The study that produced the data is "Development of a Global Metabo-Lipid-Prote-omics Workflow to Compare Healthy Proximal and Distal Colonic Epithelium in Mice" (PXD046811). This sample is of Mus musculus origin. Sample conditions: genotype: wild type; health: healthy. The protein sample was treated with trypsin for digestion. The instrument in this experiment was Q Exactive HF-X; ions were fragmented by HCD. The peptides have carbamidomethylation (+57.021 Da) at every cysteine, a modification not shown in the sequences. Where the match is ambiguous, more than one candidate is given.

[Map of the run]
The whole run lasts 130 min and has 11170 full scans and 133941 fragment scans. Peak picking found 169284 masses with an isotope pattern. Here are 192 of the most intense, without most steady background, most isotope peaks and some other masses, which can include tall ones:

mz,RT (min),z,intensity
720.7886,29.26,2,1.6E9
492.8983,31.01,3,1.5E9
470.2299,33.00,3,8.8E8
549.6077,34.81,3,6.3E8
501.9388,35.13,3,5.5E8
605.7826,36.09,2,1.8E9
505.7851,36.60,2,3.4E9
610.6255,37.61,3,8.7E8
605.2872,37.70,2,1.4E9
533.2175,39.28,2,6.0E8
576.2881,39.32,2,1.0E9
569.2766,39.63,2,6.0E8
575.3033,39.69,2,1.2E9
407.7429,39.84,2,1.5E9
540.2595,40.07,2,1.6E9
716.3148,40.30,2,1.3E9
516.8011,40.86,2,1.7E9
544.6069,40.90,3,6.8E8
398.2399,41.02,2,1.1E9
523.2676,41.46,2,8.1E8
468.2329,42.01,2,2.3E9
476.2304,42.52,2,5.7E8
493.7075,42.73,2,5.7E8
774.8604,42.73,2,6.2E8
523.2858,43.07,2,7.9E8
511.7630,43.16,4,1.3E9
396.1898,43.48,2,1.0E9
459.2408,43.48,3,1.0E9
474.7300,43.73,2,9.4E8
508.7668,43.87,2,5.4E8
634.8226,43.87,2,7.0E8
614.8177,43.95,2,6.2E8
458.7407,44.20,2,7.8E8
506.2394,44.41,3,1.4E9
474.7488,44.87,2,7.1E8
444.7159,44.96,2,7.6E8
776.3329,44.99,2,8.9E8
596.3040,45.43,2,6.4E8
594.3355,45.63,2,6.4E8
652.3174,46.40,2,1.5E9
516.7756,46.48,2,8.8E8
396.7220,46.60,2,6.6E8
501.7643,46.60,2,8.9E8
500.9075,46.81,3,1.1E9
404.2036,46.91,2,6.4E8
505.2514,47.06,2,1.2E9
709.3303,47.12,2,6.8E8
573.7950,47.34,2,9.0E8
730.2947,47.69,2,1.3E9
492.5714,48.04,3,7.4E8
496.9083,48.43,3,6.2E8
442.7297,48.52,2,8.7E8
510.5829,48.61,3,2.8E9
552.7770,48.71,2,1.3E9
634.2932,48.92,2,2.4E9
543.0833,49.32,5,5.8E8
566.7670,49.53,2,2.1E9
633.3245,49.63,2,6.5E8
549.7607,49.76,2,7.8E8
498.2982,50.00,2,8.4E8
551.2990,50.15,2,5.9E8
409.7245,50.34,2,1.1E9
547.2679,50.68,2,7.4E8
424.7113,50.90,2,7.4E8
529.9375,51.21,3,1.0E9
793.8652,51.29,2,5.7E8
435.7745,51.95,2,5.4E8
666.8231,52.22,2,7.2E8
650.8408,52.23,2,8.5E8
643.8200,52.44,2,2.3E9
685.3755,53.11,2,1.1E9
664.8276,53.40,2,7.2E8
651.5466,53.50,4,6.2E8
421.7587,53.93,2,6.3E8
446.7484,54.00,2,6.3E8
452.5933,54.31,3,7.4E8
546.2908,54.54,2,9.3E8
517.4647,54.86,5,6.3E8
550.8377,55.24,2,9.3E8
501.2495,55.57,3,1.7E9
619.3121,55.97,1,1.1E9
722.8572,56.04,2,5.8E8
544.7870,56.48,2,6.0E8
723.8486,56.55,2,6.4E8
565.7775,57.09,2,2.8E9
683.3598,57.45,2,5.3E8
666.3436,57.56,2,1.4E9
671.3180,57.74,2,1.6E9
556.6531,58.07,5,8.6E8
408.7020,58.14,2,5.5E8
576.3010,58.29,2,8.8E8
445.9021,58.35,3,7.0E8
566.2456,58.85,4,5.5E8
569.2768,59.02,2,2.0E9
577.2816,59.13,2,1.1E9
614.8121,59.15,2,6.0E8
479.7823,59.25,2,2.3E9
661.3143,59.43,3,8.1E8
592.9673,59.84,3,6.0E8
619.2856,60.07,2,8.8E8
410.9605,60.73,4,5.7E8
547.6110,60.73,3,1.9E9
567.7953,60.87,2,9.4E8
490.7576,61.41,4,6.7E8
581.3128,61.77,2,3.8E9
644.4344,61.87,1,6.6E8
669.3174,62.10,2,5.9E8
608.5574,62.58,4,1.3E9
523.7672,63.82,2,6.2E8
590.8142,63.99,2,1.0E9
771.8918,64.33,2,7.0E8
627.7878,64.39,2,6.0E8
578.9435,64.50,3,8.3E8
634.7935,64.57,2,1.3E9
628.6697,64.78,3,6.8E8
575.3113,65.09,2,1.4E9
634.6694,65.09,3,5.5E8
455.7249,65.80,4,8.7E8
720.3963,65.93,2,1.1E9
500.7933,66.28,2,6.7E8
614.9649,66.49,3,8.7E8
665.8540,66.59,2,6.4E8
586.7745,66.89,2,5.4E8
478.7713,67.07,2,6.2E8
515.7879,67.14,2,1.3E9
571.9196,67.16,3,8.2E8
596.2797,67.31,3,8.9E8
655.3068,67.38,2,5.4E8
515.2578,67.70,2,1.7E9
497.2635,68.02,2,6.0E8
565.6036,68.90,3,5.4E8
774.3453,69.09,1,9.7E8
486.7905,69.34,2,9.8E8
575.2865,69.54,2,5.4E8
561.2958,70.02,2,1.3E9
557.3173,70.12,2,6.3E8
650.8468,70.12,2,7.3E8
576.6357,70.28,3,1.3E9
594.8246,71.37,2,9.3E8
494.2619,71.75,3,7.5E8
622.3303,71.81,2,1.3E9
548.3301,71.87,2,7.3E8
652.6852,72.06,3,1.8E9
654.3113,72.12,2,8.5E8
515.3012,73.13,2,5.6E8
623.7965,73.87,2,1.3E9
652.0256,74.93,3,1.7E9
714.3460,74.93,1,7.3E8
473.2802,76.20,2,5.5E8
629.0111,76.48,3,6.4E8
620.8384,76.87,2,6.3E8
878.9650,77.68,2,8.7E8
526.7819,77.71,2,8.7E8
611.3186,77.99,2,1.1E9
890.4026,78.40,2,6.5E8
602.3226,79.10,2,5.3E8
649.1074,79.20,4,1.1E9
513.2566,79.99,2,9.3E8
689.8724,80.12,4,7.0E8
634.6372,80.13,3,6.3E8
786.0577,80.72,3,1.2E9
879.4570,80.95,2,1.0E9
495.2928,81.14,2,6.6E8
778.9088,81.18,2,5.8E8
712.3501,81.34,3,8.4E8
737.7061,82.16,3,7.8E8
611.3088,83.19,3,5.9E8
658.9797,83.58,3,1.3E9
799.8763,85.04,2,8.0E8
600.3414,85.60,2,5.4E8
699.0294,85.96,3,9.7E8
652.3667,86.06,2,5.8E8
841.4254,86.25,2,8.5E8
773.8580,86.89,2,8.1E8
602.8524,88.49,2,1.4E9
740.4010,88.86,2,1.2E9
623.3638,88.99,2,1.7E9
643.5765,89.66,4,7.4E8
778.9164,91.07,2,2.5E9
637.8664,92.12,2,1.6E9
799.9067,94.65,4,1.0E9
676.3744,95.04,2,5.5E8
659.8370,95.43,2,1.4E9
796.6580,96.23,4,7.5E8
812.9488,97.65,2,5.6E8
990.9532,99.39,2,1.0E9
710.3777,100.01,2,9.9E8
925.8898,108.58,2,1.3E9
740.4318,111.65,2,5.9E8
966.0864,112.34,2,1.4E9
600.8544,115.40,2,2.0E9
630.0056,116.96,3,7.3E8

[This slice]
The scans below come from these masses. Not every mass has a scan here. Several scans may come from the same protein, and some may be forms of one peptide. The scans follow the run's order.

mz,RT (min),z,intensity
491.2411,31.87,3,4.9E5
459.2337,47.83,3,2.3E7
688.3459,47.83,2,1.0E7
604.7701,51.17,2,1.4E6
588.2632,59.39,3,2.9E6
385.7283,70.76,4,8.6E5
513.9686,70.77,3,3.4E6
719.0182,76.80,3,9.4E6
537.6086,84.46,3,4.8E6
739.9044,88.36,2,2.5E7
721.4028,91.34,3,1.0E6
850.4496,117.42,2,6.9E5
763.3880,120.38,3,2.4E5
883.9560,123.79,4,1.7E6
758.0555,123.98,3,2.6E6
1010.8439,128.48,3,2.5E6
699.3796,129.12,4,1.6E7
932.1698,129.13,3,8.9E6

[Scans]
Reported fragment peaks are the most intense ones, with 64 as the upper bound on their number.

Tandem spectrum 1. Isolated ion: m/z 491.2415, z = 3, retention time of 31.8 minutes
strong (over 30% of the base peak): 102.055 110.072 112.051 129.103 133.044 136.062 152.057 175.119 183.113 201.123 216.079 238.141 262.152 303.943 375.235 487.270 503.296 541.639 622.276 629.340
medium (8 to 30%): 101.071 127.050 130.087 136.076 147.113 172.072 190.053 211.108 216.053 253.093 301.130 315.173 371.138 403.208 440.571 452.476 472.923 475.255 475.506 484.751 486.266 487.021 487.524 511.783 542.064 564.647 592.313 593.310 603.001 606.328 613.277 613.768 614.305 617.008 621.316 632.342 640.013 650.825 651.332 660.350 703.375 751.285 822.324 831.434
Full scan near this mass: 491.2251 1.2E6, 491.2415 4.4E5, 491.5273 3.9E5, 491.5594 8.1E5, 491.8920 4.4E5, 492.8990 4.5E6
Fragment assignments: Imm-Q (101.071), Imm-H (110.072), y1-H2O (129.103), y1-NH3 (130.087), Imm-Y (136.076), y1 (147.113), b2 (172.072), y2-NH3 (201.123), y5++ (315.173), y8++ (511.783), y9++ (593.310), y5 (629.340), y10++ (650.825), y10++ isotope (651.332)
Peptide: GNDYHKQPWQAK, 0.90
Likely co-fragmented peptide: EVCDHQAEQLSR [z=3] - y1 (175.119), y2 (262.152), y3 (375.235), y4 (503.296), y6 (703.375), y7 (831.434)

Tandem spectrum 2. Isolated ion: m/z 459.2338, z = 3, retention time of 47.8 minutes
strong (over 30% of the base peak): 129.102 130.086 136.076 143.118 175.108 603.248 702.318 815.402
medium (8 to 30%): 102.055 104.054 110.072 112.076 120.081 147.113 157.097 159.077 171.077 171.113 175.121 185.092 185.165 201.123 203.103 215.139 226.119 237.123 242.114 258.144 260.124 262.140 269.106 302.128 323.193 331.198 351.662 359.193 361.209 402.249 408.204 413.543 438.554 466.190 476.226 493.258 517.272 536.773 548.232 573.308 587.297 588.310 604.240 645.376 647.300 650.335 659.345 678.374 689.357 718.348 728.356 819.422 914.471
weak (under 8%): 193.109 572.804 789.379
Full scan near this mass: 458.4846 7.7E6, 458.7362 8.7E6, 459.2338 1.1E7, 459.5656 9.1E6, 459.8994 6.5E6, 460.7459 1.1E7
Fragment assignments: Imm-M (104.054), Imm-H (110.072), a2 (175.108), y1 (175.121), b2-H2O (185.092), b2 (203.103), int. TSA-H2O (242.114), int. SAV (258.144), int. TSA (260.124), y4++ (302.128), y5++ (351.662), int. TSAV (359.193), y6++ (408.204), y3 (466.190), y8++ (493.258), y9++ (536.773), y10++ (587.297), y4 (603.248), y5 (702.318), y6 (815.402), y7 (914.471)
Peptide: TTTSAVIVHCMR, 0.99
Likely co-fragmented peptide: RMMEVAAADVQR [z=3] - y3 (402.249), y4 (517.272), b4 (548.232), y5 (588.310), b5 (647.300), y6 (659.345), b7 (789.379)

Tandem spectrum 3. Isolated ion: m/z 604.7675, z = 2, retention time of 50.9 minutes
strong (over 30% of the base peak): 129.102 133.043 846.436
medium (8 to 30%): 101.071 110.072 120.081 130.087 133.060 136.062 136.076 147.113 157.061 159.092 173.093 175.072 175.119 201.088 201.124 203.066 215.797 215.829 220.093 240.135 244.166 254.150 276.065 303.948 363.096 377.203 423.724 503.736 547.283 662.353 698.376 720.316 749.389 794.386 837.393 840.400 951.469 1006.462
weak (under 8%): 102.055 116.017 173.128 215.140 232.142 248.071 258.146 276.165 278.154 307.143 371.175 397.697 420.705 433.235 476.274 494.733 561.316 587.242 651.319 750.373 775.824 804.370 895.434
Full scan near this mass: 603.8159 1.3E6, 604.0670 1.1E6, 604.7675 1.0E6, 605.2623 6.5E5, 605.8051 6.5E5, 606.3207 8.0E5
Fragment assignments: Imm-E (102.055), y1-H2O (129.102), y1-NH3 (130.087), Imm-C(cam) (133.043), y1 (147.113), Imm-W (159.092), a2 (175.072), b2 (203.066), y2-H2O (258.146), b3 (363.096), int. PSW (371.175), y3 (377.203), y7++ (423.724), y4 (476.274), y8-H2O++ (494.733), y8++ (503.736), y5 (662.353), y6 (749.389), y7 (846.436), y8 (1006.462)
Peptide: SDCPSWVTEK, 0.99

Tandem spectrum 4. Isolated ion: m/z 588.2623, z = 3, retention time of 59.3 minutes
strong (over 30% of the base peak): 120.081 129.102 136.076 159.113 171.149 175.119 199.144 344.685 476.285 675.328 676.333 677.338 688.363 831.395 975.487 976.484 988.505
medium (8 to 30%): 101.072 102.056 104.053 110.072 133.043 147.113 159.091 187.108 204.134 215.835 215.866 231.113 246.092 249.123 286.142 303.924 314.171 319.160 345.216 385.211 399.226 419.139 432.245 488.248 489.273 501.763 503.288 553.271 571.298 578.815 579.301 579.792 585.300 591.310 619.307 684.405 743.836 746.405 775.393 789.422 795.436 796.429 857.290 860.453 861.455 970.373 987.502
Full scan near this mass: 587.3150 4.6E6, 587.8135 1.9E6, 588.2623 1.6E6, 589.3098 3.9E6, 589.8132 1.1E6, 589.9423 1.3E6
Fragment assignments: a1 (102.056), Imm-H (110.072), Imm-F (120.081), Imm-C(cam) (133.043), y1 (175.119), a2 (249.123), y6++ (344.685), b3-H2O (419.139), y4 (476.285), y5 (591.310), y6 (688.363), y13++ (743.836), y7 (775.393), b7-H2O (857.290), b8-H2O (970.373)
Peptide: EFCADHDISPDTSLR, 0.90

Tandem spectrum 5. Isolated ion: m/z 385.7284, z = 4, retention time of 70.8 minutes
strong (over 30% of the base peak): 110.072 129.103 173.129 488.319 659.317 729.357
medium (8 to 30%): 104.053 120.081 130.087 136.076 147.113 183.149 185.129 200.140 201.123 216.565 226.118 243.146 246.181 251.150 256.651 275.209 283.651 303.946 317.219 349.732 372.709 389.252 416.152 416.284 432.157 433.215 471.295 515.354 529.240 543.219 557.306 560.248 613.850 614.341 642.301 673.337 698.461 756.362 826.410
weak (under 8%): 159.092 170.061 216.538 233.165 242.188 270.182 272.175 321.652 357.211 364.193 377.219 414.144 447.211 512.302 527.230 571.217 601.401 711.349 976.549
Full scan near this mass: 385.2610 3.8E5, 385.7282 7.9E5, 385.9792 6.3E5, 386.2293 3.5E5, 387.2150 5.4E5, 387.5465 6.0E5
Fragment assignments: Imm-H (110.072), y1-H2O (129.103), y1-NH3 (130.087), Imm-Y (136.076), y1 (147.113), a2 (173.129), b2 (201.123), y2 (275.209), y6++ (349.732), y3 (389.252), y4-NH3 (471.295), y4 (488.319), int. LHYD (529.240), y9++ (557.306), y5 (601.401), y10++ (613.850), y6 (698.461), y8 (976.549)
Peptide: LSLLHYDPIVNKK, 0.99

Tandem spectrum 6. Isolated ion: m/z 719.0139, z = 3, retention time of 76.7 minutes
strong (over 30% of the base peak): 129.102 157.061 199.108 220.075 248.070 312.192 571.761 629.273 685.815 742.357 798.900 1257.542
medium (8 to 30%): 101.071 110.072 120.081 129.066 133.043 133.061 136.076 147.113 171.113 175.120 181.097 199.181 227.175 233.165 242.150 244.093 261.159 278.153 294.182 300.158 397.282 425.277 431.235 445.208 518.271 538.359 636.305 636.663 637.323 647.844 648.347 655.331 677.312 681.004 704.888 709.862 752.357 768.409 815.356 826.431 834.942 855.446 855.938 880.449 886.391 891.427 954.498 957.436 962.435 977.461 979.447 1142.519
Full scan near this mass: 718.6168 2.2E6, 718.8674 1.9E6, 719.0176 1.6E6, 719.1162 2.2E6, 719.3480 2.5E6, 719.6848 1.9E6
Fragment assignments: Imm-Q (101.071), Imm-H (110.072), a1 (133.043), int. PT-CO (171.113), y1 (175.120), int. PT-H2O (181.097), int. PT (199.108), int. LL-CO (199.181), a2 (220.075), int. LL (227.175), b2 (248.070), int. PTL-H2O (294.182), int. PTL (312.192), int. PTLL (425.277), y4 (431.235), y5 (518.271), int. PTLLL (538.359), y11++ (571.761), y12++ (629.273), y18+++ (636.663), y6-H2O (637.323), y6 (655.331), y13-NH3++ (677.312), y13++ (685.815), y14++ (742.357), y15++ (798.900), y7 (815.356), y16++ (855.446), y8 (886.391), y18++ (954.498), y9 (957.436), y11 (1142.519), y12 (1257.542)
Peptide: CSPTLLLLN[Deamidated]GQAACHSAQGR, 0.99

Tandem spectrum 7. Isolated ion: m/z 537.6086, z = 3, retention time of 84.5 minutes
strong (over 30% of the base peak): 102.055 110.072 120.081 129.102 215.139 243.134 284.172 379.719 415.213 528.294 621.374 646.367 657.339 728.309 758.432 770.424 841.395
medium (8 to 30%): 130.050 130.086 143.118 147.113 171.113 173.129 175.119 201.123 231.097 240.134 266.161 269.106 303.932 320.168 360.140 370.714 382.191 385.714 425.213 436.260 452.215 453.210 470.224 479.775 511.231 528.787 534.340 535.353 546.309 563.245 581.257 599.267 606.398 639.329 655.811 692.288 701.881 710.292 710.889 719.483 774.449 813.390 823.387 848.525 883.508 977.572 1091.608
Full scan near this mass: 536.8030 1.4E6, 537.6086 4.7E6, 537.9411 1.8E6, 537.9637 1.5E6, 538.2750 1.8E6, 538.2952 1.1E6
Fragment assignments: Imm-E (102.055), Imm-H (110.072), y1-H2O (129.102), y1-NH3 (130.086), y1 (147.113), int. EL-CO (215.139), int. TE (231.097), b2 (240.134), int. EL (243.134), y2-H2O (266.161), int. MH (269.106), y2 (284.172), y5-H2O++ (320.168), int. TEE (360.140), int. IMH (382.191), y6++ (385.714), y3 (415.213), b4-H2O (452.215), b4 (470.224), int. EIMH (511.231), y4 (528.294), b5-H2O (581.257), b5 (599.267), y5-H2O (639.329), b11-NH3++ (655.811), y5 (657.339), b6 (728.309), y6 (770.424), b7-H2O (823.387), b7 (841.395), y7 (883.508)
Peptide: [Gln->pyro-Glu]-QKTEEELLEIMHK, 0.99

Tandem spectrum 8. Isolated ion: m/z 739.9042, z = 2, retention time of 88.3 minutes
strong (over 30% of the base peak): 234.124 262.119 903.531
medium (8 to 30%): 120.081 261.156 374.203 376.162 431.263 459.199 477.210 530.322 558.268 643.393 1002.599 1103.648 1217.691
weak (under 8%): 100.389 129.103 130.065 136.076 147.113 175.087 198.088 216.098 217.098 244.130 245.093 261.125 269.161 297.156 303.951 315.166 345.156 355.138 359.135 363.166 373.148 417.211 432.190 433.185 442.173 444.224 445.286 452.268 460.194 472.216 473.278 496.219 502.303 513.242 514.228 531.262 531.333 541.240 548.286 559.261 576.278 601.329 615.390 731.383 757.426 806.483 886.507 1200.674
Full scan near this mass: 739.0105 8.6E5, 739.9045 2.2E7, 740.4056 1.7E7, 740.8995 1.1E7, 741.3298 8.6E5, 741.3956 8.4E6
Fragment assignments: Imm-F (120.081), y1-H2O (129.103), Imm-Y (136.076), y1 (147.113), int. NT-H2O (198.088), int. NT (216.098), a2 (234.124), y2-NH3 (244.130), b2-NH3 (245.093), int. PY (261.125), y2 (261.156), b2 (262.119), int. NTV-H2O (297.156), int. NTV (315.166), int. FNT-H2O (345.156), b3-NH3 (359.135), int. FNT (363.166), b3 (376.162), y4 (431.263), y8++ (452.268), b4-H2O (459.199), int. VPYI (473.278), b4 (477.210), a5 (548.286), b5-H2O (558.268), b5 (576.278), y7 (806.483), y8-NH3 (886.507), y8 (903.531), y9 (1002.599), y10 (1103.648), y11-NH3 (1200.674), y11 (1217.691)
Peptide: NFNTVPYIVGINK, 0.99

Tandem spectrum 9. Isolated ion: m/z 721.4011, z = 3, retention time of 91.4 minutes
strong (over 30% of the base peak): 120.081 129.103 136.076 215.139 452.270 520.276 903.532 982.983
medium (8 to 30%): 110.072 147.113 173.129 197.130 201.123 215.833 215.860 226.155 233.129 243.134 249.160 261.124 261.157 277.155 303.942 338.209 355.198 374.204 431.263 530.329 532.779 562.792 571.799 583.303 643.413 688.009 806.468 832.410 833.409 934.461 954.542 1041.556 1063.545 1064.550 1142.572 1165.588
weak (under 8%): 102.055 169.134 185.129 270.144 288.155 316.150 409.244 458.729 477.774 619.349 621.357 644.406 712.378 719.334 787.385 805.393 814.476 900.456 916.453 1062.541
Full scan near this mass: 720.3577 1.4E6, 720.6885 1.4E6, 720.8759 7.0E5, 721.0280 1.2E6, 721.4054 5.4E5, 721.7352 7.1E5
Against scan 8, this peptide measures about 683.39 Da heavier. The peaks in common include that scan's y1, y2, y4, y7, y8 and y8++.
Fragment assignments: a1 (102.055), Imm-F (120.081), y1-H2O (129.103), Imm-Y (136.076), y1 (147.113), int. VP-CO (169.134), int. TV-CO (173.129), int. LA (185.129), int. VP (197.130), int. TV (201.123), a2 (215.139), int. PY-CO (233.129), b2 (243.134), int. YI-CO (249.160), int. PY (261.124), y2 (261.157), int. YI (277.155), b3-H2O (338.209), b4-H2O (409.244), y4 (431.263), y8++ (452.270), y5 (530.329), b10-H2O++ (571.799), y6 (643.413), y7 (806.468), y8 (903.532), b10-H2O (1142.572)
Peptide: EILAEKNFNTVPYIVGINK, 0.90

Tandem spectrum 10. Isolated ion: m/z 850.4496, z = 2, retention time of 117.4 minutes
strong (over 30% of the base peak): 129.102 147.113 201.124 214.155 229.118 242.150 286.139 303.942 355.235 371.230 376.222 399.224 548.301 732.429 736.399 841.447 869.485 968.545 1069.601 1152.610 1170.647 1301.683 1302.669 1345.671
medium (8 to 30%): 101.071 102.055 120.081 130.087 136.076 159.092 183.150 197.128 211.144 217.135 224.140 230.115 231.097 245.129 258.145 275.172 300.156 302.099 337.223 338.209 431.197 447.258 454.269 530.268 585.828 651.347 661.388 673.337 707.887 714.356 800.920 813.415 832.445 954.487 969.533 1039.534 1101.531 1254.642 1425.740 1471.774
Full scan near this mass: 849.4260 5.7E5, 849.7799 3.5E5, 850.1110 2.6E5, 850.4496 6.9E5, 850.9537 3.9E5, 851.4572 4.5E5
Fragment assignments: a1 (101.071), Imm-F (120.081), y1-H2O (129.102), y1-NH3 (130.087), y1 (147.113), a2 (214.155), b2-H2O (224.140), b2 (242.150), b3-H2O (337.223), b3-NH3 (338.209), b3 (355.235), y11++ (673.337), precursor-H2O++ (841.447), y8 (954.487), y9 (1101.531), y11 (1345.671)
Peptide: QLIPFFTTLNCAFK, 0.90

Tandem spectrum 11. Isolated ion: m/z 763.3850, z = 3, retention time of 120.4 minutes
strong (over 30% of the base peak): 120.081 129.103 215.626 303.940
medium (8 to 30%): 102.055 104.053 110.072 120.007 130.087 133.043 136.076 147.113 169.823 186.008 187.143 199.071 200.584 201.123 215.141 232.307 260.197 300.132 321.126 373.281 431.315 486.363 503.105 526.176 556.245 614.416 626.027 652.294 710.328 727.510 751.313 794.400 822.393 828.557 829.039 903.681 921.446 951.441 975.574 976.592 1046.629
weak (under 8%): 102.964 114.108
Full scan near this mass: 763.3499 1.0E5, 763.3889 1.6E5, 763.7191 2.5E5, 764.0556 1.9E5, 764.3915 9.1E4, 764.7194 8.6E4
Fragment assignments: Imm-E (102.055), Imm-M (104.053), Imm-H (110.072), y1-H2O (129.103), y1-NH3 (130.087), Imm-C(cam) (133.043), y1 (147.113), y3++ (187.143), b2 (215.141), y2 (260.197), y3 (373.281), y4 (486.363), b10++ (556.245), y5 (614.416), b6 (652.294), y6 (727.510), y7 (828.557), b9 (951.441), y8 (975.574), y9 (1046.629)
Peptide: TLHQGDGLECMAM[Oxidation]TIQILLK, 0.98

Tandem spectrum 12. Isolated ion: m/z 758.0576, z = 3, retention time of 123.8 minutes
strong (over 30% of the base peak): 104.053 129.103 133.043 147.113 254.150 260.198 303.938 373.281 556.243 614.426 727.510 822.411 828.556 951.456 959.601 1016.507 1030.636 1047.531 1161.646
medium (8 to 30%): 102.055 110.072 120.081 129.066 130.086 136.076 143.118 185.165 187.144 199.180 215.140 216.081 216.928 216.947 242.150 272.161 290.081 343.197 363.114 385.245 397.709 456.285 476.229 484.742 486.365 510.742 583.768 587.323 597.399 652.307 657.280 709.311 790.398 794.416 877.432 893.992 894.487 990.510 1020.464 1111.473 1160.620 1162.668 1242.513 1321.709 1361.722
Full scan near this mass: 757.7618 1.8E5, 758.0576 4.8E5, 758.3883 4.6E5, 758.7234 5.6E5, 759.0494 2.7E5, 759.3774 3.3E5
Against scan 11, the neutral mass is about 15.98 Da lighter. Recurring here: scan 11's y1, y2, y3, y3++, y4, y5, y6 and y7. Moved by the same mass: that scan's y8 to 959.601, y9 to 1030.636.
Fragment assignments: Imm-E (102.055), Imm-M (104.053), Imm-H (110.072), y1-H2O (129.103), y1-NH3 (130.086), Imm-C(cam) (133.043), y1 (147.113), y3++ (187.144), b2 (215.140), int. IQ (242.150), y2 (260.198), int. EC (290.081), int. TIQ (343.197), int. CMA (363.114), y3 (373.281), int. TIQI (456.285), b9++ (476.229), y4 (486.365), b10++ (556.243), y5-NH3 (597.399), y5 (614.426), b6 (652.307), b12++ (657.280), y6 (727.510), a8 (794.416), b8 (822.411), y7 (828.556), b9 (951.456), y8 (959.601), y9 (1030.636), b11 (1242.513), y11 (1321.709)
Peptide: TLHQGDGLECMAMTIQILLK, 0.98

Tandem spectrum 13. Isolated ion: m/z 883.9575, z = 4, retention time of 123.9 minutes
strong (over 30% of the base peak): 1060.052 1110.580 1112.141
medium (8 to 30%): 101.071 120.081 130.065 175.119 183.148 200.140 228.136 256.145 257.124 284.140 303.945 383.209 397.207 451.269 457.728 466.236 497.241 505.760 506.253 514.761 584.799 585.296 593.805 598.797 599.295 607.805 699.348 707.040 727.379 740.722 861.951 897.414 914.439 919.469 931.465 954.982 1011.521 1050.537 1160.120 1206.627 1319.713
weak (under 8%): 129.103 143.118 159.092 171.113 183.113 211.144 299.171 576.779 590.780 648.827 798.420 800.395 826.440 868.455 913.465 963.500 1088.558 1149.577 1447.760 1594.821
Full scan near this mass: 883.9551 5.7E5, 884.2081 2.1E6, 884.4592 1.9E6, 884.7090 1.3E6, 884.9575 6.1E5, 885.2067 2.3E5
Fragment assignments: a1 (101.071), Imm-F (120.081), int. LG-CO (143.118), Imm-W (159.092), int. LG (171.113), y1 (175.119), int. PI-CO (183.148), a2 (200.140), int. PI (211.144), b2 (228.136), int. PW-CO (256.145), int. PW (284.140), int. QLG (299.171), int. PWV (383.209), int. PIAD (397.207), y3 (451.269), b8-NH3++ (457.728), b8++ (466.236), b9-H2O++ (505.760), b9-NH3++ (506.253), b9++ (514.761), b10-H2O++ (598.797), b10-NH3++ (599.295), b10++ (607.805), b11-NH3++ (648.827), b12-NH3++ (699.348), y18+++ (707.040), y5 (727.379), y19+++ (740.722), b7-NH3 (800.395), y6 (826.440), y14++ (861.951), b8-H2O (913.465), b8-NH3 (914.439), y15++ (919.469), b8 (931.465), y16++ (954.982), y7 (963.500), y17++ (1011.521), y8 (1050.537), y18++ (1060.052), y19++ (1110.580), y20++ (1160.120), y10 (1206.627), y11 (1319.713), y12 (1447.760), y13 (1594.821)
Peptide: QVFKAENNPWVTPIADQFQLGVSHVFEYIR, 0.99

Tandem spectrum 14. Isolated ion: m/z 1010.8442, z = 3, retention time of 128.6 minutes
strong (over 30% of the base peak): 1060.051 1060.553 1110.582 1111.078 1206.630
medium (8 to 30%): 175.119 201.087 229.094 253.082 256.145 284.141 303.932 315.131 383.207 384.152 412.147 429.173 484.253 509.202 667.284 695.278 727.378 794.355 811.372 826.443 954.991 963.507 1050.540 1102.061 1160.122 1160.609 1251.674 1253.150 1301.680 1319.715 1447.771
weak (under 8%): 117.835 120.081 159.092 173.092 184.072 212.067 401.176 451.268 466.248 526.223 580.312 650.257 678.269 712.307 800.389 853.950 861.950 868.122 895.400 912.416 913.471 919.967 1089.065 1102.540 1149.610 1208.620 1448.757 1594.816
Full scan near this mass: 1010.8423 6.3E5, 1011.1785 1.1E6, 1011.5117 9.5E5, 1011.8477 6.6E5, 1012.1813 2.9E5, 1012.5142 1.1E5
Against scan 13, the neutral mass is about 502.29 Da lighter. Recurring here: that scan's y10, y11, y12, y14++, y16++, y18++, y19++ and y20++. Shifted by that mass: that scan's b8 to 429.173 (b4 here).
Fragment assignments: Imm-F (120.081), Imm-W (159.092), a2 (173.092), y1 (175.119), b2 (201.087), int. NN (229.094), int. PW-CO (256.145), int. PW (284.141), b3 (315.131), int. PWV (383.207), a4 (401.176), b4-NH3 (412.147), b4 (429.173), y3 (451.268), int. PWVT (484.253), b5-NH3 (509.202), b5 (526.223), y4 (580.312), b6-NH3 (695.278), b6 (712.307), y5 (727.378), b7-NH3 (794.355), b7 (811.372), y6 (826.443), y14++ (861.950), b8-NH3 (895.400), b8 (912.416), y16++ (954.991), y7 (963.507), y8 (1050.540), y18++ (1060.051), y18++ isotope (1060.553), y19-NH3++ (1102.061), y19++ (1110.582), y19++ isotope (1111.078), y9 (1149.610), y20++ (1160.122), y10 (1206.630), y21++ (1253.150), y22++ (1301.680), y11 (1319.715), y12 (1447.771)
Peptide: AENNPWVTPIADQFQLGVSHVFEYIR, 0.99

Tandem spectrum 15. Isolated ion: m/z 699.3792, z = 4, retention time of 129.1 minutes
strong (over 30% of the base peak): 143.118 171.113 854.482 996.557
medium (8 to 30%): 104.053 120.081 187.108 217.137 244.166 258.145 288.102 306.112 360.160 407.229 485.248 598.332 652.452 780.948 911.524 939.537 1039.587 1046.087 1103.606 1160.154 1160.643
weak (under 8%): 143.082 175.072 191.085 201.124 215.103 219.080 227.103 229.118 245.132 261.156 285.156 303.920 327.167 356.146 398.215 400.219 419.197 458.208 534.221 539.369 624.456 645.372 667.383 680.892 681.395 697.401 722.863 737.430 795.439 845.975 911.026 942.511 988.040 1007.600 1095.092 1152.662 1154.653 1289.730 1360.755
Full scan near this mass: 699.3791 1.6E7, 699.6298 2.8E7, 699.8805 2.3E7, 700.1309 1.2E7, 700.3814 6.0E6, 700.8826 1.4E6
Fragment assignments: Imm-M (104.053), Imm-F (120.081), a2 (143.118), b2 (171.113), int. SS (175.072), int. DV-CO (187.108), int. SM-CO (191.085), int. IS (201.124), int. DV (215.103), int. ML-CO (217.137), int. SM (219.080), int. LD (229.118), int. ML (245.132), b3 (258.145), y2 (261.156), int. NGL (285.156), int. SSM-H2O (288.102), int. SSM (306.112), b4-H2O (327.167), int. MLD (360.160), y3 (398.215), int. ISSM (419.197), b5-H2O (458.208), y4 (485.248), y5 (598.332), y11++ (645.372), y12++ (680.892), y12++ isotope (681.395), y6 (697.401), y13++ (737.430), y14++ (780.948), y15-NH3++ (845.975), y15++ (854.482), y16++ (911.026), y16++ isotope (911.524), y17++ (939.537), y18-NH3++ (988.040), y18++ (996.557), y9 (1039.587), y19++ (1046.087), y20-NH3++ (1095.092), y20++ (1103.606), y21++ (1160.154), y11 (1289.730)
Peptide: GISSMLDVNGLFSLAHITQLVLSHNK, 0.99

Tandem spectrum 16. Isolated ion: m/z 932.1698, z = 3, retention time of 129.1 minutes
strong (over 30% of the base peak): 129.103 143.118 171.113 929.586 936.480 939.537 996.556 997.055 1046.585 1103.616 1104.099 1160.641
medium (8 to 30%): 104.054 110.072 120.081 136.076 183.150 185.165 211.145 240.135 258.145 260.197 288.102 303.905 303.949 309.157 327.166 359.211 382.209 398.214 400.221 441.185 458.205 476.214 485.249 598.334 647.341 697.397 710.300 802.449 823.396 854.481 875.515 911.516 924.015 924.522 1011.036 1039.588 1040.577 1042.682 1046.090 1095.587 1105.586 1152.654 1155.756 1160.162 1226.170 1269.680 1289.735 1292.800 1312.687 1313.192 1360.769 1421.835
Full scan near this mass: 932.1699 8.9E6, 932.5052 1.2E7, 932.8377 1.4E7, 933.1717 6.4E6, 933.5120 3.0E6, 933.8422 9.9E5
Same neutral mass as scan 15, at another charge and at about the same time. Recurring here: that scan's y9, y11, y15++, y17++, y18++, y19++, y20++ and y21++.
Fragment assignments: Imm-M (104.054), Imm-H (110.072), Imm-F (120.081), y1-H2O (129.103), a2 (143.118), b2 (171.113), b3-H2O (240.135), b3 (258.145), b4-H2O (327.166), y3 (398.214), b5-H2O (458.205), b5 (476.214), y4 (485.249), y5 (598.334), y6 (697.397), y15++ (854.481), y17++ (939.537), y18++ (996.556), y18++ isotope (997.055), y9 (1039.588), y19++ (1046.090), y20++ (1103.616), y10 (1152.654), y21++ (1160.162), y11 (1289.735), y24++ (1312.687), y24++ isotope (1313.192), y12 (1360.769)
Peptide: GISSMLDVNGLFSLAHITQLVLSHNK, 0.99

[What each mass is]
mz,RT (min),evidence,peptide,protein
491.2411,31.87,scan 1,GNDYHKQPWQAK,Cfb
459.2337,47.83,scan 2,TTTSAVIVHCMR,Ces1f
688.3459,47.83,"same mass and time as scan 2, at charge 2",TTTSAVIVHCMR,Ces1f
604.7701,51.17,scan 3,SDCPSWVTEK,Scaf11
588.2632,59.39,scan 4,EFCADHDISPDTSLR,Scaf11
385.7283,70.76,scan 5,LSLLHYDPIVNKK,Mrpl33
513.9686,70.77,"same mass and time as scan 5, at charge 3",LSLLHYDPIVNKK,Mrpl33
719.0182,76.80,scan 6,CSPTLLLLN[Deamidated]GQAACHSAQGR,Cope
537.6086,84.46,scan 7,[Gln->pyro-Glu]-QKTEEELLEIMHK,Ces1f
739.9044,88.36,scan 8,NFNTVPYIVGINK,Ces1f (or a close relative)
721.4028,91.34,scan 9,EILAEKNFNTVPYIVGINK,Ces1f (or a close relative)
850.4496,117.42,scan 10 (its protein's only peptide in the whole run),QLIPFFTTLNCAFK,Dop1b (rests on one peptide)
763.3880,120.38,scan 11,TLHQGDGLECMAM[Oxidation]TIQILLK,Cope
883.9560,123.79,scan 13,QVFKAENNPWVTPIADQFQLGVSHVFEYIR,Rsu1
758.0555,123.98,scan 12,TLHQGDGLECMAMTIQILLK,Cope
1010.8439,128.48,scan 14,AENNPWVTPIADQFQLGVSHVFEYIR,Rsu1
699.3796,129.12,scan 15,GISSMLDVNGLFSLAHITQLVLSHNK,Rsu1
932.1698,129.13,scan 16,GISSMLDVNGLFSLAHITQLVLSHNK,Rsu1

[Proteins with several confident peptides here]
- Scans 2, 7, 8 and 9: 4 peptides of Carboxylesterase 1F (Ces1f, Q91WU0). These scans cover residues 275-299 and 333-351 of its 561 residues. 2 of the peptides could also come from a close relative.
- Scans 3 and 4: 2 peptides of SR-related CTD-associated factor 11 (Scaf11, E9PZM7). These scans cover residues 490-504 and 1043-1052 of its 1456 residues.
- Scans 6, 11 and 12: 2 peptides of Coatomer subunit epsilon (Cope, O89079). These scans cover residues 139-158 and 212-231 of its 308 residues.
- Scans 13, 14, 15 and 16: 3 peptides of Ras suppressor protein 1 (Rsu1, Q01730). These scans cover residues 26-51 and 209-238 of its 277 residues.